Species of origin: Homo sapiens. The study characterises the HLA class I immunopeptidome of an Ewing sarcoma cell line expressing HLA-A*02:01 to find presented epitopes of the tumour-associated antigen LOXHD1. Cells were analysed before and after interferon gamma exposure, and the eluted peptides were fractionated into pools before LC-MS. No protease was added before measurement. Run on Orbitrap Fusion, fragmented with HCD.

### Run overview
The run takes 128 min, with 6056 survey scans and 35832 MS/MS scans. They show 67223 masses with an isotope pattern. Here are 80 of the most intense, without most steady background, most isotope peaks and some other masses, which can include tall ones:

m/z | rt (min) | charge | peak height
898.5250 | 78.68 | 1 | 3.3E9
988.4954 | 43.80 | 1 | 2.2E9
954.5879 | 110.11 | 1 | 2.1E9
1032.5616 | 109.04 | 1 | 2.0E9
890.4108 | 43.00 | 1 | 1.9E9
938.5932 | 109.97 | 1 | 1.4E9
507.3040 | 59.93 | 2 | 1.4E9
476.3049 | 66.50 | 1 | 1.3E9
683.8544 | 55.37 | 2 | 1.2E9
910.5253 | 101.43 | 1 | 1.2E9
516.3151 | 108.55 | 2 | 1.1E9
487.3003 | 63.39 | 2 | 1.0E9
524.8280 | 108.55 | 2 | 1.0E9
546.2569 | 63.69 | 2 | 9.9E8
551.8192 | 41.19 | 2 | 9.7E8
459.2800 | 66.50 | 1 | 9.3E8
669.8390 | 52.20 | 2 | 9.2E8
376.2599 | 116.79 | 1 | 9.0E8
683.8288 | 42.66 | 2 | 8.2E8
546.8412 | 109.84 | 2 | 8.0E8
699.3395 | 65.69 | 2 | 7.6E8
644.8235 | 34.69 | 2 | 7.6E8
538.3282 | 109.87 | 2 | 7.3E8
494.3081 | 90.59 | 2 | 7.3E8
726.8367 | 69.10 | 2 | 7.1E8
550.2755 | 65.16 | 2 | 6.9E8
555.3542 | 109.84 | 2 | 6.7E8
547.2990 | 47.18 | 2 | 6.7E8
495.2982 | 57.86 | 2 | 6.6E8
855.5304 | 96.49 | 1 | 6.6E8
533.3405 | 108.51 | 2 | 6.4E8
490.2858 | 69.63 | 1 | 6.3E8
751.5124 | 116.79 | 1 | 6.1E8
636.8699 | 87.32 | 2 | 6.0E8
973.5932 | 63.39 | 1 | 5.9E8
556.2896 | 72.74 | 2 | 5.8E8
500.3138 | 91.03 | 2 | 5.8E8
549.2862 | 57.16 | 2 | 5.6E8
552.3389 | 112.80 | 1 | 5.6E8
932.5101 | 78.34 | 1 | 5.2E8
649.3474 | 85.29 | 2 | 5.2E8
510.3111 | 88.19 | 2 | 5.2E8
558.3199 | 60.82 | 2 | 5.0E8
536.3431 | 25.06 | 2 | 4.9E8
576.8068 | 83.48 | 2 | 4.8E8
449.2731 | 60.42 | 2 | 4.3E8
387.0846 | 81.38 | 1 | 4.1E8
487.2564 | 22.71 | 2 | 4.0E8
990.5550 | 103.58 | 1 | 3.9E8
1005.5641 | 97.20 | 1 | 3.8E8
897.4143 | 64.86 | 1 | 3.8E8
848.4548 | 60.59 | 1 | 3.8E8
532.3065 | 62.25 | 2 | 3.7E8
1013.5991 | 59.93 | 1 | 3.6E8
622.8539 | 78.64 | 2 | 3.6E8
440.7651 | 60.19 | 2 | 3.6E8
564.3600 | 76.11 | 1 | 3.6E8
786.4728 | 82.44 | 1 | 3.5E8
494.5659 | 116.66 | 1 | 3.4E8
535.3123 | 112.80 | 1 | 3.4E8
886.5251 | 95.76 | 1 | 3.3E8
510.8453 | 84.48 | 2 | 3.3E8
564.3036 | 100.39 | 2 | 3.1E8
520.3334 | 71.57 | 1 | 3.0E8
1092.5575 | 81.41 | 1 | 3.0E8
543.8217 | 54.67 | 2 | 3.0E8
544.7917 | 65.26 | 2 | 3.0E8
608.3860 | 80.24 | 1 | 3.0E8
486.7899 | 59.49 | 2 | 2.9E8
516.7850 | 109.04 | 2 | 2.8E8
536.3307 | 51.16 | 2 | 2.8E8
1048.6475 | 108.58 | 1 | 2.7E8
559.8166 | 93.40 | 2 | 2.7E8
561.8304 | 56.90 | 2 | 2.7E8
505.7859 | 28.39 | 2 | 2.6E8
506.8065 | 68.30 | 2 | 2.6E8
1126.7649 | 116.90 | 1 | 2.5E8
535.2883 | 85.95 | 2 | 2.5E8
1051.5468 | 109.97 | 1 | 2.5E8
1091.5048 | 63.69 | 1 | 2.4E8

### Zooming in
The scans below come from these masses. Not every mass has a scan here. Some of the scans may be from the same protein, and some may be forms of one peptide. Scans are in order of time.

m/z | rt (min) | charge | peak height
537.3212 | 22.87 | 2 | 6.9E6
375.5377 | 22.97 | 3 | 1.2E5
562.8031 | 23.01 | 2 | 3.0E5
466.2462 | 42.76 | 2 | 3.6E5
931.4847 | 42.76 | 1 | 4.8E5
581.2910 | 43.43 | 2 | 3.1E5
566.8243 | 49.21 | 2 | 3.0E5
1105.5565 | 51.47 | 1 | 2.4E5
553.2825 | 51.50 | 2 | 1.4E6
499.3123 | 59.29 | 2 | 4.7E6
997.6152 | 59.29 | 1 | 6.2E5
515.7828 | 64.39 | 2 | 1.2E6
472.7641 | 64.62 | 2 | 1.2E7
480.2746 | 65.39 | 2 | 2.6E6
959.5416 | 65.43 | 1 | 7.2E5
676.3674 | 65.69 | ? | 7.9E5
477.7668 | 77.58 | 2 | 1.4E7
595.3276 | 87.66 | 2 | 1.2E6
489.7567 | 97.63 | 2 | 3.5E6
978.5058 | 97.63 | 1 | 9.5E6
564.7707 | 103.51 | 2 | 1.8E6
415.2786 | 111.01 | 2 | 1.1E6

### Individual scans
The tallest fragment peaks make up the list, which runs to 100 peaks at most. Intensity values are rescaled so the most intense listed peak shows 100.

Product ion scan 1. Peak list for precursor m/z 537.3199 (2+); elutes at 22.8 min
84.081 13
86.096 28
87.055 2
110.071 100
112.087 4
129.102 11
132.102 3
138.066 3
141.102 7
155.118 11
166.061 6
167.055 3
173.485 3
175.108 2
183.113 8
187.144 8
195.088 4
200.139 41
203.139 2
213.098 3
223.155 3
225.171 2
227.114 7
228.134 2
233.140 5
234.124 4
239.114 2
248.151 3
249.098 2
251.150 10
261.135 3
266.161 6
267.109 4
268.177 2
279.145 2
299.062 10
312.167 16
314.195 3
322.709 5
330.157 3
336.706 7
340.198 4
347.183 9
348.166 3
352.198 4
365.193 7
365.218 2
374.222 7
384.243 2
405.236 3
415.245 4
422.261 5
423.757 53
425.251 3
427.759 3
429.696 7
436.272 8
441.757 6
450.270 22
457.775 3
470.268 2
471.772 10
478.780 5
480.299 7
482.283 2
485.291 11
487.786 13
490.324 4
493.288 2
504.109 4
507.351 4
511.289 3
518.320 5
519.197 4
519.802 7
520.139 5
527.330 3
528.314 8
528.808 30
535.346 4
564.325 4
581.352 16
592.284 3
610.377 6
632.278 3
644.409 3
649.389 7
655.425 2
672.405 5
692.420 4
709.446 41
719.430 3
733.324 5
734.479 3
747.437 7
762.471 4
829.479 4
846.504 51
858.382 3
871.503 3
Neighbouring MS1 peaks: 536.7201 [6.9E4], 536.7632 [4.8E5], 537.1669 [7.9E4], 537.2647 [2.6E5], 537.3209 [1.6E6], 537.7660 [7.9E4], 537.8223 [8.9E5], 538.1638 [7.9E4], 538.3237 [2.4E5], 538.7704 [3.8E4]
Match: NIHKRIHGV (99%)
Matched peaks:
imm(K-NH3): 84.08
imm(L/I): 86.10
a1: 87.06
imm(H): 110.07
imm(R-NH3): 112.09
y2: 175.11
internal-HG: 195.09
a2: 200.14
internal-IH-CO: 223.16
b2: 228.13
internal-IH: 251.15
internal-HK: 266.16
y3: 312.17
b3-H2O: 347.18
b3-NH3: 348.17
b3: 365.19
y7-NH3^2: 415.25
internal-HKR: 422.26
y7^2: 423.76
y4: 425.25
b7-NH3^2: 441.76
b7^2: 450.27
b8-NH3^2: 470.27
b8^2: 478.78
y8^2: 480.30
b4: 493.29
precursor-H2O^2: 528.31
precursor-NH3^2: 528.81
internal-IHKR: 535.35
y5-NH3: 564.33
y5: 581.35
b5: 649.39
y6-NH3: 692.42
y6: 709.45
a6: 734.48
b6: 762.47
y7-NH3: 829.48
y7: 846.50

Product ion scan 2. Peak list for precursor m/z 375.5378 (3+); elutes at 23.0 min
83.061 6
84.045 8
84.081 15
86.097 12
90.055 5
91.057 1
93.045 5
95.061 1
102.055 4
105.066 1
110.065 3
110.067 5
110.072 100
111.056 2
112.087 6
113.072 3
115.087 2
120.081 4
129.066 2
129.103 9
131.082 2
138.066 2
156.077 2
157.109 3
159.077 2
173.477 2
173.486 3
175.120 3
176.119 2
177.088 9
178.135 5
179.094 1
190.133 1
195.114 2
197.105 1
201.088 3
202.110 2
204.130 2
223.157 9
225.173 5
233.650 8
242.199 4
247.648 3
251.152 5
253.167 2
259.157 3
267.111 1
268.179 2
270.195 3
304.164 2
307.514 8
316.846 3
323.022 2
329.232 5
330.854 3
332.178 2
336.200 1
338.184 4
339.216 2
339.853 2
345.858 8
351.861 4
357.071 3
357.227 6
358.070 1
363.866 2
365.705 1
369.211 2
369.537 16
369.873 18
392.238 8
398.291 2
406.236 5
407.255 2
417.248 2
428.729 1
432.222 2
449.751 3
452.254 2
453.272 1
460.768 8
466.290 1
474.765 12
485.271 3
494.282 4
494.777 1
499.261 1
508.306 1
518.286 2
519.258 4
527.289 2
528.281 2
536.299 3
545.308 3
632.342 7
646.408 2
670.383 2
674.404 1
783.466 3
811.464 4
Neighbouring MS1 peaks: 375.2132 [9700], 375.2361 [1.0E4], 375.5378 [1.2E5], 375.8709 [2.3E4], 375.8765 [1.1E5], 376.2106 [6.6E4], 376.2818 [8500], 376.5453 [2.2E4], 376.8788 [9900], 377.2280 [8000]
Match: HLKRFEHSA (95%)
Matched peaks:
imm(E-H2O): 84.05
imm(K-NH3): 84.08
imm(L/I): 86.10
y1: 90.06
imm(E): 102.06
imm(H): 110.07
imm(R-NH3): 112.09
imm(F): 120.08
y2-H2O: 159.08
y2: 177.09
a2: 223.16
b2: 251.15
internal-EH: 267.11
b4^2: 268.18
precursor-H2O^3: 369.54
precursor-H2O^3 isotope: 369.87
internal-LKR: 398.29
b6^2: 406.24
y7-H2O^2: 428.73
b7^2: 474.77
y8-H2O^2: 485.27
b8^2: 518.29
a6: 783.47
b6: 811.46

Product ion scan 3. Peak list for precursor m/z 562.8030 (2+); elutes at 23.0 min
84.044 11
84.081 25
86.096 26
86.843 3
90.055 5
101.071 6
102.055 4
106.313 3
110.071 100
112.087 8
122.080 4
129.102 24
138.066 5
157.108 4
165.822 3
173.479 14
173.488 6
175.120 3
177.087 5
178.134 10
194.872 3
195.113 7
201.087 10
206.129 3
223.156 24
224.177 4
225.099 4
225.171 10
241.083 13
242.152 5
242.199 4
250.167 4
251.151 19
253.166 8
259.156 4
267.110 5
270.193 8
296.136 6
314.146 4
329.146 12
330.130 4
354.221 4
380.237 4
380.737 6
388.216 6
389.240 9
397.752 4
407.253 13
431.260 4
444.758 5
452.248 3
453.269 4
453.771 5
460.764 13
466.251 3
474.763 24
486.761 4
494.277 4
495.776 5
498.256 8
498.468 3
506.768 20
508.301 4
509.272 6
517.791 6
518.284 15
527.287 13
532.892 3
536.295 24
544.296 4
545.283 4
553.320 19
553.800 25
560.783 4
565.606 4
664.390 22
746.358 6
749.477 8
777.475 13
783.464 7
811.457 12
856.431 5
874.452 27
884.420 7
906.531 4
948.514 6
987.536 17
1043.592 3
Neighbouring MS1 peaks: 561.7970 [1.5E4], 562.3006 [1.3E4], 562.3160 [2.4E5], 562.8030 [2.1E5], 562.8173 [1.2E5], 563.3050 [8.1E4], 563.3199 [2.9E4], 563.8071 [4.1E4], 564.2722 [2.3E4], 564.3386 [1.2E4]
Same neutral mass as scan 2, at another charge and at about the same time. Recurring here: scan 2's b2, b6, b7^2, y1 and y2.
Match: HLKRFEHSA (99%)
Matched peaks:
imm(E-H2O): 84.04
imm(K-NH3): 84.08
imm(L/I): 86.10
y1: 90.06
imm(E): 102.06
imm(H): 110.07
imm(R-NH3): 112.09
y2: 177.09
a2: 223.16
internal-HS: 225.10
b2: 251.15
internal-EH: 267.11
y3-H2O: 296.14
y3: 314.15
b7-NH3^2: 466.25
b7^2: 474.76
y8^2: 494.28
b8-H2O^2: 509.27
precursor-H2O^2: 553.80
y6: 746.36
a6: 783.46
b6: 811.46
y7: 874.45
b7: 948.51
y8: 987.54
Probably mixed in: RLHEKIQEA/2 at m/z 562.32, with b2 270.19, b3 407.25, b4 536.30, b5 664.39, b6 777.48

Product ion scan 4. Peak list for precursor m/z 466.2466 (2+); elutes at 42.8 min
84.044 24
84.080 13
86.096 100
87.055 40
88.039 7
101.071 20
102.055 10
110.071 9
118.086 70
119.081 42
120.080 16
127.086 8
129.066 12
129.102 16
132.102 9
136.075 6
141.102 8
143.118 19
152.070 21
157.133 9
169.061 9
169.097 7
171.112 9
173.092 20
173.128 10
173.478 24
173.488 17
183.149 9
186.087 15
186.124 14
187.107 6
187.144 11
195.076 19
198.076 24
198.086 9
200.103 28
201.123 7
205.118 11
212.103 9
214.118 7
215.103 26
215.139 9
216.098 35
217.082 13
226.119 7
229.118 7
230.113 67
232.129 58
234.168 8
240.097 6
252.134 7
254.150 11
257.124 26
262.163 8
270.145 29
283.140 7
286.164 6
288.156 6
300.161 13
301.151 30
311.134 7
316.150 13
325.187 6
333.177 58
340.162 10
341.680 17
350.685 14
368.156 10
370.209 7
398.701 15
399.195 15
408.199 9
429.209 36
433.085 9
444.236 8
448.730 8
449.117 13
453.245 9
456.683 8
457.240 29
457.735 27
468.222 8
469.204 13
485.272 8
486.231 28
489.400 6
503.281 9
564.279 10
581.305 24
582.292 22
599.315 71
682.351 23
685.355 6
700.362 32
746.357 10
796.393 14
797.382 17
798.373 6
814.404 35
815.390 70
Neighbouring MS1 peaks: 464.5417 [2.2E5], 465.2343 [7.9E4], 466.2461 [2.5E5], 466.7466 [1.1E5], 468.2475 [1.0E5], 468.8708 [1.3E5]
Match: TQAQGLTNV (98%)
Matched peaks:
imm(Q-NH3): 84.04
imm(L/I): 86.10
imm(N): 87.06
imm(Q): 101.07
y1: 118.09
internal-GL-CO: 143.12
internal-GL: 171.11
internal-QG: 186.09
internal-LT-CO: 187.14
internal-TN-H2O: 198.09
internal-QA: 200.10
b2-H2O: 212.10
y2-H2O: 214.12
y2-NH3: 215.10
internal-LT: 215.14
internal-TN: 216.10
b2: 230.11
y2: 232.13
internal-AQG: 257.12
b3-H2O: 283.14
b3: 301.15
y3-NH3: 316.15
y3: 333.18
internal-AQGL: 370.21
b4: 429.21
precursor-H2O^2: 457.24
precursor-NH3^2: 457.74
b5-H2O: 468.22
b5-NH3: 469.20
y5-H2O: 485.27
b5: 486.23
y5: 503.28
b6-H2O: 581.31
b6-NH3: 582.29
b6: 599.32
b7-H2O: 682.35
y7-NH3: 685.36
b7: 700.36
b8-H2O: 796.39
b8-NH3: 797.38
b8: 814.40

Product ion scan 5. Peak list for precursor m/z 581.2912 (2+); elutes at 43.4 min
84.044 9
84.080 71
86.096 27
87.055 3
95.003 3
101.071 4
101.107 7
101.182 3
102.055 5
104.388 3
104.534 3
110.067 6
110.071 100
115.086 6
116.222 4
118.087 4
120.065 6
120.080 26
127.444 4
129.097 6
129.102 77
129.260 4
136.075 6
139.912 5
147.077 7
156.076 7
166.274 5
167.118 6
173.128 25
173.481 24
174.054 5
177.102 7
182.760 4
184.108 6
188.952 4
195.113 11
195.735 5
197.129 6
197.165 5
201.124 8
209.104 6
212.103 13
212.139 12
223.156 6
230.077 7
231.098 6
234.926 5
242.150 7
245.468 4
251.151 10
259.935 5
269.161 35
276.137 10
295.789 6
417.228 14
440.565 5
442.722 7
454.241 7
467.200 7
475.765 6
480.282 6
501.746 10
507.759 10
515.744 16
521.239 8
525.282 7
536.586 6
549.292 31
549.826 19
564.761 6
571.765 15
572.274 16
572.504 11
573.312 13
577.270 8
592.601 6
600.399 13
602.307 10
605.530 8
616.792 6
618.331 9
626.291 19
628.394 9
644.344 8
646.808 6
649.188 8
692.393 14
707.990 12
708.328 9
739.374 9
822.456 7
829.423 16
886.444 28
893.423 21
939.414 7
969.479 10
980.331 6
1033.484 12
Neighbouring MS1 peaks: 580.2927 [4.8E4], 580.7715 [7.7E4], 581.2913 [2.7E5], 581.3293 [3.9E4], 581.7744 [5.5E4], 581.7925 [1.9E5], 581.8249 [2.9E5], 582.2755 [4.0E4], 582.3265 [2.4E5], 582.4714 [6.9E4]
Match: KM[+15.9949]FLGDNAHL (99%)
Matched peaks:
imm(K-NH3): 84.08
imm(L/I): 86.10
imm(N): 87.06
a1: 101.11
imm(H): 110.07
imm(F): 120.08
b2-CH4SO: 212.14
y2-H2O: 251.15
y2: 269.16
b2: 276.14
y4: 454.24
b9^2: 515.74
precursor-CH4SO^2: 549.29
y6: 626.29
b6-CH4SO: 644.34
y7: 739.37
b8-CH4SO: 829.42
y8: 886.44
b8: 893.42
y9-CH4SO: 969.48
y9: 1033.48

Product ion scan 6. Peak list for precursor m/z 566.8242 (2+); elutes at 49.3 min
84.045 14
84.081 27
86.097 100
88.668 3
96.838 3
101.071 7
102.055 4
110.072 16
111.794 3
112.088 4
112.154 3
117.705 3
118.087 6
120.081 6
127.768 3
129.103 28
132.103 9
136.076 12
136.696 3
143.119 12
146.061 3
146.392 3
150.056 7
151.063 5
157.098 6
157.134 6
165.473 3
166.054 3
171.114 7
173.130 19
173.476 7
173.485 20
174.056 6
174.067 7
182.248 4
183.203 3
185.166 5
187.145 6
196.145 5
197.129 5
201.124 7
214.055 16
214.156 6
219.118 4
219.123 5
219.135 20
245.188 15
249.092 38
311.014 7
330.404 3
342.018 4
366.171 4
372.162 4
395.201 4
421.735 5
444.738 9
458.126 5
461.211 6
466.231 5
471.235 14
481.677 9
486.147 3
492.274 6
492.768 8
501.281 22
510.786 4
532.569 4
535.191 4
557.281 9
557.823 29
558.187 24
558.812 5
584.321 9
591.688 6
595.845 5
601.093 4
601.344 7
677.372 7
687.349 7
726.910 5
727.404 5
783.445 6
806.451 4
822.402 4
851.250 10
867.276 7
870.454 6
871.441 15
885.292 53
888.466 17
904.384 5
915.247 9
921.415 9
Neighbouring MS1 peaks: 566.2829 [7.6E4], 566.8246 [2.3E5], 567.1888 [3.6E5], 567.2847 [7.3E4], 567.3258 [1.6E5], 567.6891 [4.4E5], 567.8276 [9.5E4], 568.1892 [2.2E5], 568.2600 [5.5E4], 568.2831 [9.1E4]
Match: no peptide assigned

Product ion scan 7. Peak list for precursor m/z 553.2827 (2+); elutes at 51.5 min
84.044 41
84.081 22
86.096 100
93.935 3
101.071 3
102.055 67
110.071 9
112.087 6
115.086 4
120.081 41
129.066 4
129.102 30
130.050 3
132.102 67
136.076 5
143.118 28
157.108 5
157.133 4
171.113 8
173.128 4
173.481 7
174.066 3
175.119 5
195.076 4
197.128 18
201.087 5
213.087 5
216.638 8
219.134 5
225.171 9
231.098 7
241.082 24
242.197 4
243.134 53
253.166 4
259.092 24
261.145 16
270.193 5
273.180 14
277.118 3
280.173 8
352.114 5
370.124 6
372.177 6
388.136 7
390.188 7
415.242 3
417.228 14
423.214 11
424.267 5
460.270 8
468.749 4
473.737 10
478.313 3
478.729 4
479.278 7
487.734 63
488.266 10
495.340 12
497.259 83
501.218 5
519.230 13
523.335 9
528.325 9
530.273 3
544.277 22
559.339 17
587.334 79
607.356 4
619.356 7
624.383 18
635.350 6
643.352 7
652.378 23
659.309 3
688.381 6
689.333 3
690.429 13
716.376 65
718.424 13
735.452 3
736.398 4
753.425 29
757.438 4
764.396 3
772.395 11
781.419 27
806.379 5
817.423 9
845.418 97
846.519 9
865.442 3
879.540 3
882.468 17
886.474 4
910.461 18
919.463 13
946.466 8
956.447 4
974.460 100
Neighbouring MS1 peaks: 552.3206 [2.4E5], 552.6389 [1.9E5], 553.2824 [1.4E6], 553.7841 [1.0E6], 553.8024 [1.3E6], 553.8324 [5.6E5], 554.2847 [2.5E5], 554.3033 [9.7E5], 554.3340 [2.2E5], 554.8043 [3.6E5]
Match: RLM[+15.9949]AVEEEL (95%) / RLMSVEEEL (5%)
More than one sequence is compatible with the scan.
Matched peaks (top candidate):
imm(E-H2O): 84.04
imm(L/I): 86.10
imm(E): 102.06
imm(R-NH3): 112.09
y1: 132.10
internal-AV-CO: 143.12
internal-AV: 171.11
internal-EE-CO: 231.10
internal-EE-H2O: 241.08
a2: 242.20
y2-H2O: 243.13
b2-NH3: 253.17
internal-EE: 259.09
y2: 261.15
b2: 270.19
internal-EEE-H2O: 370.12
y3-H2O: 372.18
internal-EEE: 388.14
y3: 390.19
b3: 417.23
b7^2: 423.21
b4-CH4SO: 424.27
a4: 460.27
b8-H2O^2: 478.73
b8^2: 487.73
b4: 488.27
y4-H2O: 501.22
y4: 519.23
b5-CH4SO: 523.34
precursor-H2O^2: 544.28
a5: 559.34
b5: 587.33
b6-CH4SO: 652.38
a6: 688.38
y6: 689.33
b6: 716.38
b7-CH4SO: 781.42
a7: 817.42
b7: 845.42
b8-CH4SO: 910.46
a8: 946.47
b8-H2O: 956.45
b8: 974.46

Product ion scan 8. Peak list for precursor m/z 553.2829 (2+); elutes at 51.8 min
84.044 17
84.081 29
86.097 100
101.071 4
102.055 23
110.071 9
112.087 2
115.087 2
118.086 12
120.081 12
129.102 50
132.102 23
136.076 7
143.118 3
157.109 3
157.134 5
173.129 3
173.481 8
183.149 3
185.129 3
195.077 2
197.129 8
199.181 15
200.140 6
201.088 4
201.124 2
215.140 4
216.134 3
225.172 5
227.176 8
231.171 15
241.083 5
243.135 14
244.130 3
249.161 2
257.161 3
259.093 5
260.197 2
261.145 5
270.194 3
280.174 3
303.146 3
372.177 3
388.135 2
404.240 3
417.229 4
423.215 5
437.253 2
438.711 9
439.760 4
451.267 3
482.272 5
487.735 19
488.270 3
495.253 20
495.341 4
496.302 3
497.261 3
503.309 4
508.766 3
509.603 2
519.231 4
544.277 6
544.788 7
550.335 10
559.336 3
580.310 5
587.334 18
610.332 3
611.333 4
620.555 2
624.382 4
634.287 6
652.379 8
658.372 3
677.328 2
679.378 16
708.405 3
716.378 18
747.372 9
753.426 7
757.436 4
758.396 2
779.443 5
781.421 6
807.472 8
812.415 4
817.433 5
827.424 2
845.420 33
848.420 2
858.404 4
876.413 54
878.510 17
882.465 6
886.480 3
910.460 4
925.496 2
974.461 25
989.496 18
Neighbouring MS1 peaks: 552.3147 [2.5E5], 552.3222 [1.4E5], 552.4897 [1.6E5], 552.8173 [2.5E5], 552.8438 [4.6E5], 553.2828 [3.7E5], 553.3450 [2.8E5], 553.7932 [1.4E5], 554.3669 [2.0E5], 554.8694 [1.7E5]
The same precursor as scan 7 and at about the same time. Shared peaks include that scan's b6, b7, b7^2, b8, b8^2, y1, y2 and y4.
Match: RLM[+15.9949]AVEEEL (75%) / RLMSVEEEL (20%)
More than one sequence is compatible with the scan.
Matched peaks (top candidate):
imm(E-H2O): 84.04
imm(L/I): 86.10
imm(E): 102.06
imm(R-NH3): 112.09
y1: 132.10
y2-H2O: 243.14
y2: 261.15
b2: 270.19
y3-H2O: 372.18
internal-EEE: 388.14
b3: 417.23
b7^2: 423.22
b8^2: 487.74
b4: 488.27
y4: 519.23
precursor-H2O^2: 544.28
a5: 559.34
b5: 587.33
b6-CH4SO: 652.38
b6: 716.38
b7-CH4SO: 781.42
b7: 845.42
b8-CH4SO: 910.46
b8: 974.46

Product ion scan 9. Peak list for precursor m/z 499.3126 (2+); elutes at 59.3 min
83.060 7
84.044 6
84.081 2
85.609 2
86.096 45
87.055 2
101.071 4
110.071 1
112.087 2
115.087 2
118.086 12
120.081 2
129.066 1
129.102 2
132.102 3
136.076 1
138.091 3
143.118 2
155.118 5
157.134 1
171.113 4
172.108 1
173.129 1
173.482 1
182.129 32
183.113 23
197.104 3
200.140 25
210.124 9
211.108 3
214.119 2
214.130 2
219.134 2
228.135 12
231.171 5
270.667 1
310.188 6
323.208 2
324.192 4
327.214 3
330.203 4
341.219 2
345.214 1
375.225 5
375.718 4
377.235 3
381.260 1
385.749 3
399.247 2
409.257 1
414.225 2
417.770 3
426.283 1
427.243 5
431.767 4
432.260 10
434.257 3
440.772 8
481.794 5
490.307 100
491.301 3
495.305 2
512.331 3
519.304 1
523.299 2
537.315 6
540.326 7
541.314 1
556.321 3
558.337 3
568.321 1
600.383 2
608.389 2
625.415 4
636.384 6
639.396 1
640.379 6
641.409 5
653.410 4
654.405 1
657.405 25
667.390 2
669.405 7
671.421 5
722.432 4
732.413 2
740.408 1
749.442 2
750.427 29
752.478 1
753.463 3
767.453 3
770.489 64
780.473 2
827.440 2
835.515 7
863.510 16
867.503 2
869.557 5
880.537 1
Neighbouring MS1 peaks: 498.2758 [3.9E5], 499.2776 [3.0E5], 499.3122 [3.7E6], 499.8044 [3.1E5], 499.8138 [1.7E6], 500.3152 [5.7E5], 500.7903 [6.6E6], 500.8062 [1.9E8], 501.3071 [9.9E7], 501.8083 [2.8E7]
Match: QVLGRVNLV (99%)
Matched peaks:
imm(Q-NH3): 84.04
imm(L/I): 86.10
imm(N): 87.06
a1: 101.07
imm(R-NH3): 112.09
y1: 118.09
internal-LG-CO: 143.12
internal-LG: 171.11
a2: 200.14
b2-H2O: 210.12
b2-NH3: 211.11
internal-VN: 214.12
internal-GR: 214.13
b2: 228.14
y2: 231.17
b3-H2O: 323.21
b3-NH3: 324.19
internal-LGR: 327.21
b3: 341.22
y3: 345.21
b7-H2O^2: 375.23
b7-NH3^2: 375.72
y7-NH3^2: 377.24
y7^2: 385.75
internal-VLGR: 426.28
internal-GRVN: 427.24
b8-H2O^2: 431.77
b8-NH3^2: 432.26
b8^2: 440.77
precursor-H2O^2: 490.31
b5-NH3: 537.32
y5: 600.38
a6: 625.42
b6-NH3: 636.38
y6-NH3: 640.38
b6: 653.41
y6: 657.41
b7-H2O: 749.44
b7-NH3: 750.43
y7-NH3: 753.46
b7: 767.45
y7: 770.49
b8-NH3: 863.51
y8: 869.56
b8: 880.54

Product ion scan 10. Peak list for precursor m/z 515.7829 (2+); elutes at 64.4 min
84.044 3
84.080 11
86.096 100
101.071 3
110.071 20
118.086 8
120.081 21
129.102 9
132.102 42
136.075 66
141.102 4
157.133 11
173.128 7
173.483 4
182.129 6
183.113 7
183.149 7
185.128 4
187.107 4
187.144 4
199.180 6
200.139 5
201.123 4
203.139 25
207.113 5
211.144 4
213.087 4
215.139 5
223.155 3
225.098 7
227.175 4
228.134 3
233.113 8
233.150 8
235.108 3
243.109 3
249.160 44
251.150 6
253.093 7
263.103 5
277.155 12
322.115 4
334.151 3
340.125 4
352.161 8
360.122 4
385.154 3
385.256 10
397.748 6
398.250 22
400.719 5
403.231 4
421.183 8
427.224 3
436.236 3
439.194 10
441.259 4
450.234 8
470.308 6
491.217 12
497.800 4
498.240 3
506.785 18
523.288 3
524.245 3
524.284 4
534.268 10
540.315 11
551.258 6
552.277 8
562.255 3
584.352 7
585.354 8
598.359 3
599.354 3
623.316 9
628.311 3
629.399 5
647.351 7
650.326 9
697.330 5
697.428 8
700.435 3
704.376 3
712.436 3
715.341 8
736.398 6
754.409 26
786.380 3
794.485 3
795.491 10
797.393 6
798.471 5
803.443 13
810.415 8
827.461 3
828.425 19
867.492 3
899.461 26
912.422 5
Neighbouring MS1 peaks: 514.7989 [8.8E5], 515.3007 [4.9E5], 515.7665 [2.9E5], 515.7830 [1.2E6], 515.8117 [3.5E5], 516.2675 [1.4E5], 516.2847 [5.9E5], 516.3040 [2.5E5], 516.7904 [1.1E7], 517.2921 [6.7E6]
Match: YIVDHSIAI (99%)
Matched peaks:
imm(L/I): 86.10
imm(H): 110.07
y1: 132.10
imm(Y): 136.08
internal-SI-CO: 173.13
internal-SI-H2O: 183.11
y2-H2O: 185.13
internal-SI: 201.12
y2: 203.14
internal-HS: 225.10
a2: 249.16
internal-DH: 253.09
b2: 277.16
internal-DHS-H2O: 322.12
internal-DHS: 340.13
internal-VDH: 352.16
internal-VDHS: 439.19
b8^2: 450.23
y5: 540.32
b5: 628.31
b6-H2O: 697.33
b6: 715.34
y7-H2O: 736.40
y7: 754.41
b7-H2O: 810.42
b7: 828.43
y8: 867.49
b8: 899.46

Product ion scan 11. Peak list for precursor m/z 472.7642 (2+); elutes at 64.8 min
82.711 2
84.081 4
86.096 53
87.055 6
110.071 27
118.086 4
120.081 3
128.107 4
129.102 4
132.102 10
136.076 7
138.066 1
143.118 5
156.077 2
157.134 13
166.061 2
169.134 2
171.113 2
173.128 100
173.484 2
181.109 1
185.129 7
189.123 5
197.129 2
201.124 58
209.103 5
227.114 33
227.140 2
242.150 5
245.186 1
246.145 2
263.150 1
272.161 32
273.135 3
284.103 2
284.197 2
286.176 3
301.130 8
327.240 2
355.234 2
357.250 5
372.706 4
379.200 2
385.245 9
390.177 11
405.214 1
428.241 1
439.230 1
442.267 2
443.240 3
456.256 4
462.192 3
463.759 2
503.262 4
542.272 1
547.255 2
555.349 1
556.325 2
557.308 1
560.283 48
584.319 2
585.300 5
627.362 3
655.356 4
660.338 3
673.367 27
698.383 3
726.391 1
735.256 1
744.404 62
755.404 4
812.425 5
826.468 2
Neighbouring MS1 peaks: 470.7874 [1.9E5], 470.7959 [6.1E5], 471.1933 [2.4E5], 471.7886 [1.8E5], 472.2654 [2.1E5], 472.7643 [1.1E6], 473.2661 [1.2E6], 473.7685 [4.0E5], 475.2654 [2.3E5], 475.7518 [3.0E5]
Match: SLAIGLYHA (99%)
Matched peaks:
imm(L/I): 86.10
imm(H): 110.07
imm(Y): 136.08
internal-IG-CO: 143.12
internal-LA-CO: 157.13
internal-IG: 171.11
a2: 173.13
internal-LA: 185.13
b2: 201.12
y2-H2O: 209.10
y2: 227.11
internal-AIG: 242.15
b3: 272.16
internal-YH-CO: 273.14
internal-IGL: 284.20
internal-YH: 301.13
internal-LAIG: 355.23
a4: 357.25
y7^2: 372.71
b4: 385.25
y3: 390.18
b8^2: 428.24
b5: 442.27
precursor-H2O^2: 463.76
y4: 503.26
b6: 555.35
y5: 560.28
y6: 673.37
y7: 744.40

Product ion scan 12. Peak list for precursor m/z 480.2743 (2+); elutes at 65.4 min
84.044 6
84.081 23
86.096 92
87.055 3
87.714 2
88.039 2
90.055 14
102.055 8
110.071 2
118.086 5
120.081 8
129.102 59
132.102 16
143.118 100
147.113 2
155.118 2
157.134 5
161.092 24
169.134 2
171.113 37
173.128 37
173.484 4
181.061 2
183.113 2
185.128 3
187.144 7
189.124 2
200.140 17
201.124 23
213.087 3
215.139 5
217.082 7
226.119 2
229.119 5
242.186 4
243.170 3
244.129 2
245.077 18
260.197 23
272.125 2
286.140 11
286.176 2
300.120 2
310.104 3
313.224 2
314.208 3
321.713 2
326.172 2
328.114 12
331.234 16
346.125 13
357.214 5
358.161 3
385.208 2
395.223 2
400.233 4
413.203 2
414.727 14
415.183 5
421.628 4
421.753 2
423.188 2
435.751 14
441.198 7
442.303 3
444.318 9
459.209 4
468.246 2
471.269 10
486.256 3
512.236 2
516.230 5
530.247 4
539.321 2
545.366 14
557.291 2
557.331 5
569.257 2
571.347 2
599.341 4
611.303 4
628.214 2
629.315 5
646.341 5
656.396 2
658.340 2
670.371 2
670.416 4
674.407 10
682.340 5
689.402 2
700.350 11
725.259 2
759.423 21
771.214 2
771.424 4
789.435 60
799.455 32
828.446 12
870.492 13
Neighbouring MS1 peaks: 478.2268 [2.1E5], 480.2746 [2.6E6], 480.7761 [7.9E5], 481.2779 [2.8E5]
Match: GLDETIAKL (98%)
Matched peaks:
imm(E-H2O): 84.04
imm(K-NH3): 84.08
imm(L/I): 86.10
imm(D): 88.04
imm(E): 102.06
y1: 132.10
a2: 143.12
internal-IA-CO: 157.13
b2: 171.11
internal-IA: 185.13
internal-TI-CO: 187.14
internal-AK: 200.14
internal-LD-CO: 201.12
internal-TI: 215.14
internal-DE-CO: 217.08
internal-LD: 229.12
y2-H2O: 242.19
y2-NH3: 243.17
internal-DE: 245.08
y2: 260.20
b3: 286.14
internal-TIA: 286.18
y3-H2O: 313.22
y3-NH3: 314.21
internal-DET-H2O: 328.11
y3: 331.23
internal-DET: 346.13
internal-LDE: 358.16
y7^2: 395.22
b8^2: 414.73
b4: 415.18
y4: 444.32
internal-LDET: 459.21
precursor-H2O^2: 471.27
b5: 516.23
y5: 545.37
b6-H2O: 611.30
b6: 629.32
y6-H2O: 656.40
y6: 674.41
b7-H2O: 682.34
b7: 700.35
y7-H2O: 771.42
y7: 789.44
b8: 828.45

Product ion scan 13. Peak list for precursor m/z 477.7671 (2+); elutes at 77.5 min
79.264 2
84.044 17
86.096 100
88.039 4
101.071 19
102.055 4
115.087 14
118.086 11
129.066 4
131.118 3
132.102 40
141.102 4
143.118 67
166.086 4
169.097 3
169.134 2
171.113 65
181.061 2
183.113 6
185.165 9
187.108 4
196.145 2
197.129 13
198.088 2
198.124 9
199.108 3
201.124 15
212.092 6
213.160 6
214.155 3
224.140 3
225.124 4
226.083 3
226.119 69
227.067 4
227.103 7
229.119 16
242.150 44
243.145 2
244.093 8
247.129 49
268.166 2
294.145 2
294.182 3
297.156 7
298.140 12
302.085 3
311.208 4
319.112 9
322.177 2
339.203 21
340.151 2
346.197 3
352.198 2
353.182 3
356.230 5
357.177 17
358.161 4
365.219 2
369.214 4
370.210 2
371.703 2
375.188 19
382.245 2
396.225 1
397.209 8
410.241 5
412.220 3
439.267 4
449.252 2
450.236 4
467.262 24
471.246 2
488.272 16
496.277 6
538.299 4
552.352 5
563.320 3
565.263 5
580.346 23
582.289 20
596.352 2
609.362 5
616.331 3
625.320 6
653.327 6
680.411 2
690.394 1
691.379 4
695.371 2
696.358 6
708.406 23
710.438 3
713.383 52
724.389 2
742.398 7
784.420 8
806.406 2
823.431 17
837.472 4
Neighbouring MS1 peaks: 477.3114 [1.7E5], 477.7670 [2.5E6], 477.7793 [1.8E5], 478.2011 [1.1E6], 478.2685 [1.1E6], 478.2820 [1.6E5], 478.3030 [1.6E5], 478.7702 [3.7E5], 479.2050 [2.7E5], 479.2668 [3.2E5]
Match: GLAPQIQDL (70%) / GIAPQIQDL (30%)
Mass alone cannot separate the I and L versions.
Matched peaks (top candidate):
imm(Q-NH3): 84.04
imm(L/I): 86.10
imm(D): 88.04
imm(Q): 101.07
y1: 132.10
internal-AP-CO: 141.10
a2: 143.12
internal-AP: 169.10
b2: 171.11
internal-PQ-CO: 198.12
a3: 214.16
b3-H2O: 224.14
internal-PQ: 226.12
y2-H2O: 229.12
b3: 242.15
internal-QD: 244.09
y2: 247.13
internal-APQ: 297.16
a4: 311.21
b4: 339.20
y3-H2O: 357.18
y3-NH3: 358.16
internal-QIQ: 370.21
y3: 375.19
internal-LAPQ: 410.24
a5: 439.27
b5-H2O: 449.25
b5-NH3: 450.24
b5: 467.26
y4-NH3: 471.25
y4: 488.27
a6: 552.35
b6-NH3: 563.32
b6: 580.35
internal-PQIQD: 582.29
y5: 616.33
a7: 680.41
b7-H2O: 690.39
b7-NH3: 691.38
y6-H2O: 695.37
y6-NH3: 696.36
b7: 708.41
y6: 713.38
y7: 784.42
b8-NH3: 806.41
b8: 823.43

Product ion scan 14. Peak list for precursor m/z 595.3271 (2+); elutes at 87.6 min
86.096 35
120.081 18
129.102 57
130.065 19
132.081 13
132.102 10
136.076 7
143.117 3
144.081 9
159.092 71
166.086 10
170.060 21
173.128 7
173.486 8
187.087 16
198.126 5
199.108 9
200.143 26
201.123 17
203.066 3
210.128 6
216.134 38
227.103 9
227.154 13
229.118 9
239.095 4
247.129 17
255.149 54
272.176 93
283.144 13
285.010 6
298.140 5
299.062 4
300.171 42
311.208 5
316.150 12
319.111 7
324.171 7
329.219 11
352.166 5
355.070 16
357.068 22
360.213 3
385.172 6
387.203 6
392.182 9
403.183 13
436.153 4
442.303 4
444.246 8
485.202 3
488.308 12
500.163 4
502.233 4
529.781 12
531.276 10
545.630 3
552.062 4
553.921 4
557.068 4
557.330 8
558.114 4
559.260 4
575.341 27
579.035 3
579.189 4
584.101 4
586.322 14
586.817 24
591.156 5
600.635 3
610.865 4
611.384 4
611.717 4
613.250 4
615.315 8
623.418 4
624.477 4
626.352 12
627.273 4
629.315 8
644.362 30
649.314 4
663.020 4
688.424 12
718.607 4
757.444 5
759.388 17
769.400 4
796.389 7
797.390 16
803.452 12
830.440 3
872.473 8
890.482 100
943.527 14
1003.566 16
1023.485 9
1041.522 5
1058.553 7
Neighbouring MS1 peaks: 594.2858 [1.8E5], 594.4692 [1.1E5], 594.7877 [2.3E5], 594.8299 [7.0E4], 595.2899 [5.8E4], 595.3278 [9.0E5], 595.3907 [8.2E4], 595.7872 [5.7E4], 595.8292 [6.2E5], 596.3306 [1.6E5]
Match: WLSDISKIDL (99%)
Matched peaks:
imm(L/I): 86.10
y1: 132.10
imm(W): 159.09
internal-LS-CO: 173.13
internal-SK-H2O: 198.13
internal-LS: 201.12
internal-SD: 203.07
internal-SK: 216.13
y2-H2O: 229.12
y2: 247.13
a2: 272.18
internal-LSD-H2O: 298.14
b2: 300.17
internal-ISK-H2O: 311.21
internal-LSD: 316.15
internal-ISK: 329.22
y3: 360.21
b3: 387.20
internal-SDIS: 403.18
internal-ISKI: 442.30
internal-DISK: 444.25
y4: 488.31
b4: 502.23
b9^2: 529.78
y5-H2O: 557.33
y5: 575.34
precursor-H2O^2: 586.32
precursor-NH3^2: 586.82
b5: 615.32
y6: 688.42
y7: 803.45
b7: 830.44
y8-H2O: 872.47
y8: 890.48
b8: 943.53
y9: 1003.57
b9-NH3: 1041.52
b9: 1058.55

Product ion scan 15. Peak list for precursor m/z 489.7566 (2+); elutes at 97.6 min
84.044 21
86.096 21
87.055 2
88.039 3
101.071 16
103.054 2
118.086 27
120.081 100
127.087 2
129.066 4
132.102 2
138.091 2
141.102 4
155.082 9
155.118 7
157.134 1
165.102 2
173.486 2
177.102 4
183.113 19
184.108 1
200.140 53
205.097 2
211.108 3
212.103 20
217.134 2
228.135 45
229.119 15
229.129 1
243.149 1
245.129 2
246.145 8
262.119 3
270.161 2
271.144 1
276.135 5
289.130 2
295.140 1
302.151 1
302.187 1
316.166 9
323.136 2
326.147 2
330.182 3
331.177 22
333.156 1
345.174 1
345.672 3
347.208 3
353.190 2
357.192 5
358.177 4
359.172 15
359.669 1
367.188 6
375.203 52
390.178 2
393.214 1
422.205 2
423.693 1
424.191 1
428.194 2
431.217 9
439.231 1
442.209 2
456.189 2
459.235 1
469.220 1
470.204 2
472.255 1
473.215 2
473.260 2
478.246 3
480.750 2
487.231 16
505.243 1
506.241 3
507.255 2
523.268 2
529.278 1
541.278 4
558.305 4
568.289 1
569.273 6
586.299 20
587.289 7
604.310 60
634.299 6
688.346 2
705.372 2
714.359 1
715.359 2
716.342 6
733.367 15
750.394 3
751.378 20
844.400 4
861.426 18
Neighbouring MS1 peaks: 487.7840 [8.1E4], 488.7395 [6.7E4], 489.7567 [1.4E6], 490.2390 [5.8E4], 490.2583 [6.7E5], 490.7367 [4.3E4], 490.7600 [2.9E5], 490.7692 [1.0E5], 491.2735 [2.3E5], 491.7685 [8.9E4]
Match: NLFPGGFQV (99%)
Matched peaks:
imm(Q-NH3): 84.04
imm(L/I): 86.10
a1: 87.06
imm(Q): 101.07
y1: 118.09
imm(F): 120.08
internal-PG-CO: 127.09
internal-PG: 155.08
internal-GF-CO: 177.10
a2: 200.14
internal-GF: 205.10
b2-NH3: 211.11
internal-PGG: 212.10
internal-FP-CO: 217.13
b2: 228.14
y2-NH3: 229.12
internal-FP: 245.13
y2: 246.15
internal-GGF: 262.12
internal-FQ: 276.14
internal-FPG: 302.15
internal-GFQ: 333.16
a3: 347.21
b3-H2O: 357.19
b3-NH3: 358.18
internal-FPGG: 359.17
b3: 375.20
internal-GGFQ: 390.18
y3: 393.21
b4: 472.26
precursor-H2O^2: 480.75
internal-PGGFQ: 487.23
y5: 507.26
b5: 529.28
a6: 558.31
b6-H2O: 568.29
b6-NH3: 569.27
b6: 586.30
y6-NH3: 587.29
y6: 604.31
a7: 705.37
b7-H2O: 715.36
b7-NH3: 716.34
b7: 733.37
y7: 751.38
b8-NH3: 844.40
b8: 861.43

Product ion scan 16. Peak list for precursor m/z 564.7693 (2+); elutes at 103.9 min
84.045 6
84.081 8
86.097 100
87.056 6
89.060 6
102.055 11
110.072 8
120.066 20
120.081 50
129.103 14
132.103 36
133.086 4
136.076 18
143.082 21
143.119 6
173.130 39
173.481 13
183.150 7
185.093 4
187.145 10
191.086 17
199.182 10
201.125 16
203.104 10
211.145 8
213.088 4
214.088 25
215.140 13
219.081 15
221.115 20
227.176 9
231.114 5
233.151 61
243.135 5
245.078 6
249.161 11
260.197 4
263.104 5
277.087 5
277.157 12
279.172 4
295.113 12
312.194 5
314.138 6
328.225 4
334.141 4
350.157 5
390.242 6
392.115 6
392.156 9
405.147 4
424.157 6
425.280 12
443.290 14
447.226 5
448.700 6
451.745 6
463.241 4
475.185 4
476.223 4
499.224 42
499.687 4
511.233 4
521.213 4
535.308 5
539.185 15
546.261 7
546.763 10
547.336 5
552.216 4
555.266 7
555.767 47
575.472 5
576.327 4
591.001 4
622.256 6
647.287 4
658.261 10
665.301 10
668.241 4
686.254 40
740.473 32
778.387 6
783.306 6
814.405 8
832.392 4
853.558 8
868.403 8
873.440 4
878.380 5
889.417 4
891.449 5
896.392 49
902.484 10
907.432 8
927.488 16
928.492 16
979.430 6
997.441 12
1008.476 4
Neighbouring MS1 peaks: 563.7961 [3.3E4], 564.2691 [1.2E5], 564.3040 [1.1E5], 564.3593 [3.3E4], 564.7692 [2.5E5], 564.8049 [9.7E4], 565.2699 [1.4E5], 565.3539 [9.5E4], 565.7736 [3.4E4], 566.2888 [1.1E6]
Match: FM[+15.9949]EDFPLTL (99%)
Matched peaks:
imm(E-H2O): 84.05
imm(L/I): 86.10
imm(E): 102.06
imm(F): 120.08
y1: 132.10
internal-PL-CO: 183.15
internal-PL: 211.15
y2-H2O: 215.14
b2-CH4SO: 231.11
y2: 233.15
internal-ED: 245.08
internal-DF: 263.10
internal-M[+15.9949]E: 277.09
b2: 295.11
internal-PLT: 312.19
y3-H2O: 328.23
internal-M[+15.9949]ED: 392.12
b3: 424.16
y4-H2O: 425.28
y4: 443.29
b4-CH4SO: 475.19
b4: 539.19
precursor-H2O^2: 555.77
b5-CH4SO: 622.26
a5: 658.26
b5-H2O: 668.24
b5: 686.25
b6: 783.31
b7-CH4SO: 832.39
a7: 868.40
b7-H2O: 878.38
b7: 896.39
b8-H2O: 979.43
b8: 997.44
Probably mixed in: SMADFLLETT/2 at m/z 564.27, with y1 120.07, b2 219.08, y2 221.12, y3 350.16, b4 405.15, y4 463.24, b5 552.22, y5 576.33, b6 665.30, b7 778.39, b8 907.43, b9 1008.48

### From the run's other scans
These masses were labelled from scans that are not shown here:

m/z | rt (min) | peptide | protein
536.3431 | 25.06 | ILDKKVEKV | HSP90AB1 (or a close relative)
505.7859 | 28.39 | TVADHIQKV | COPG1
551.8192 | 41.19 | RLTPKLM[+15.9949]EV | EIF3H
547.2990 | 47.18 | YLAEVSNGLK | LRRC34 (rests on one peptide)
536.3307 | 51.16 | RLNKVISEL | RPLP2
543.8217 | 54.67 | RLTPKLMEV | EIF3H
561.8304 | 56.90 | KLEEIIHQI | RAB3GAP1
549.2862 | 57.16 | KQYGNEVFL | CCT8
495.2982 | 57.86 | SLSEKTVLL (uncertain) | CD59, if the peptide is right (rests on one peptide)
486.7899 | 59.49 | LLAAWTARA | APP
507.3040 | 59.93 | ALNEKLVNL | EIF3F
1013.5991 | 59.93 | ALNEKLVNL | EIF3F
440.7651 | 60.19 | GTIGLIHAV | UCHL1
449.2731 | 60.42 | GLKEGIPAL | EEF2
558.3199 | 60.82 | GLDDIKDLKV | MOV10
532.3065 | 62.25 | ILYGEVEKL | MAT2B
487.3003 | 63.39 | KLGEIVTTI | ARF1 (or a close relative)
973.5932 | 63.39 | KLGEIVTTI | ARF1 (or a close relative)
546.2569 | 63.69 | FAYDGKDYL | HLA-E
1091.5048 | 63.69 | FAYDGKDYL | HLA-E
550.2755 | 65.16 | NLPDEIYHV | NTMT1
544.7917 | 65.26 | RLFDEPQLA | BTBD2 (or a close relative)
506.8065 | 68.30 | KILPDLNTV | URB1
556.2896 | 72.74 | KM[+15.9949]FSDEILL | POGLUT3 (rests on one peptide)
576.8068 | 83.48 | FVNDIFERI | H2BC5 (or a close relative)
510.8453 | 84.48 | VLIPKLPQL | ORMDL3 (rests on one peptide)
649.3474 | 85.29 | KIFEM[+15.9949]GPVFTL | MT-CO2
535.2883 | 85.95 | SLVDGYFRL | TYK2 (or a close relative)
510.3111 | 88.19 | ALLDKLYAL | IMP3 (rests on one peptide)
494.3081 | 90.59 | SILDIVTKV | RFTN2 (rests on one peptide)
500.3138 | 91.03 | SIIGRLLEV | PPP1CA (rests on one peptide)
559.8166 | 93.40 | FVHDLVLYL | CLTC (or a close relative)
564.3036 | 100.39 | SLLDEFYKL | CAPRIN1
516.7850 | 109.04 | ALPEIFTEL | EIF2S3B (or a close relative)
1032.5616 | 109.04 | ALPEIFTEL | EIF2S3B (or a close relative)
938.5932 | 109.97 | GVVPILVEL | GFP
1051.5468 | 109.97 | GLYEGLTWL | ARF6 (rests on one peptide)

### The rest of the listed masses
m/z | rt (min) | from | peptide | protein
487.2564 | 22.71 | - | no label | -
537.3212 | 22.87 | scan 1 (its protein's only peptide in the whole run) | NIHKRIHGV | RPL31 (rests on one peptide)
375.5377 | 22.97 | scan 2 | HLKRFEHSA | USP22
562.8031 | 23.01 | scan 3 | HLKRFEHSA | USP22
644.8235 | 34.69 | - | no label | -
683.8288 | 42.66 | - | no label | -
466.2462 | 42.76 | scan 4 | TQAQGLTNV | METTL26
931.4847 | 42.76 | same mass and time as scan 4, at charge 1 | TQAQGLTNV | METTL26
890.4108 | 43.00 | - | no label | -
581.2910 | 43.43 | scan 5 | KM[+15.9949]FLGDNAHL | IQGAP1
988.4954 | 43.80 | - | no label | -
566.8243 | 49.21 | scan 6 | no label | -
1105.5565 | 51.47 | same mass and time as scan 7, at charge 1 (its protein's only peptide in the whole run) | RLM[+15.9949]AVEEEL | RASAL2 (rests on one peptide)
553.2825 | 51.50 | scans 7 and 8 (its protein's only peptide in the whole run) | RLM[+15.9949]AVEEEL | RASAL2 (rests on one peptide)
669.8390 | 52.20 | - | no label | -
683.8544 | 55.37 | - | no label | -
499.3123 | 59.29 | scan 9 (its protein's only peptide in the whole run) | QVLGRVNLV | DCAF7 (rests on one peptide)
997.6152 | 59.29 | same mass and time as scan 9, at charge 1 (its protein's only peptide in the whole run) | QVLGRVNLV | DCAF7 (rests on one peptide)
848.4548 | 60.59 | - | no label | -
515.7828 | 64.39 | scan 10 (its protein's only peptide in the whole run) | YIVDHSIAI | SCO2 (rests on one peptide)
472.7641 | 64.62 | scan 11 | SLAIGLYHA | SLC5A6
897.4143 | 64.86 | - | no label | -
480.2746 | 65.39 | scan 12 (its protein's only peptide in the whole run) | GLDETIAKL | MYH2 (or a close relative) (rests on one peptide)
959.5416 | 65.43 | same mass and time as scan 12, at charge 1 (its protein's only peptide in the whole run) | GLDETIAKL | MYH2 (or a close relative) (rests on one peptide)
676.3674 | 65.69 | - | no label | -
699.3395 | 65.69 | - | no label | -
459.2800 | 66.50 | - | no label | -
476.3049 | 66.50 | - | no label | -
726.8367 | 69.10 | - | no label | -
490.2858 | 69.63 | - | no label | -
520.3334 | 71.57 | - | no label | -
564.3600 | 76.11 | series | probably an ethoxylated polymer, in a series with steps of C2H4O | -
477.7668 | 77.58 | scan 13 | GLAPQIQDL (I or L uncertain) | IQGAP1 (or a close relative)
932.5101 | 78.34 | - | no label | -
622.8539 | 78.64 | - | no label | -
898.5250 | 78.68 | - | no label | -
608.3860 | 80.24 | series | probably an ethoxylated polymer, in a series with steps of C2H4O | -
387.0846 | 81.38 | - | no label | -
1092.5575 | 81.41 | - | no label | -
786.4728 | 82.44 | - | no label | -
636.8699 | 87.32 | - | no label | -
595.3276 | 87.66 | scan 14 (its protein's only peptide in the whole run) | WLSDISKIDL | OGFOD1 (rests on one peptide)
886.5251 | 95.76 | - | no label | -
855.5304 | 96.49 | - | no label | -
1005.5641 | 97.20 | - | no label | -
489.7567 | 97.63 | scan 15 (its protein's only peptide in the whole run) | NLFPGGFQV | ATG9B (rests on one peptide)
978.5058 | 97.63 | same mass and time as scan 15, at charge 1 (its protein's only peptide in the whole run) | NLFPGGFQV | ATG9B (rests on one peptide)
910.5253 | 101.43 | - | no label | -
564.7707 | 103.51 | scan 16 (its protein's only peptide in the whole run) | FM[+15.9949]EDFPLTL | SLC2A5 (rests on one peptide)
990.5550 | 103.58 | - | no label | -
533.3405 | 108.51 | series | probably an ethoxylated polymer, in a series with steps of C2H4O | -
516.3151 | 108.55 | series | probably an ethoxylated polymer, in a series with steps of C2H4O | -
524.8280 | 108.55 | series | probably an ethoxylated polymer, in a series with steps of C2H4O | -
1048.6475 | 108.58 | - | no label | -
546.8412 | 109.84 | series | probably an ethoxylated polymer, in a series with steps of C2H4O | -
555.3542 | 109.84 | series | probably an ethoxylated polymer, in a series with steps of C2H4O | -
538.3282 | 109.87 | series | probably an ethoxylated polymer, in a series with steps of C2H4O | -
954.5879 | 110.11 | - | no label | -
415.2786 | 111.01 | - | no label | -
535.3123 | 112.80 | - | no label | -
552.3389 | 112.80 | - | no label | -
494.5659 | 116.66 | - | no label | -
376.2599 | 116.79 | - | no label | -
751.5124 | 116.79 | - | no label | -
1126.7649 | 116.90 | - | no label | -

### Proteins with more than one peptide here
- Scans 5 and 13: 2 peptides of Ras GTPase-activating-like protein IQGAP1 (IQGAP1, P46940). These scans cover residues 163-171 and 1239-1248 of its 1657 residues. 1 of the peptides could also come from a close relative.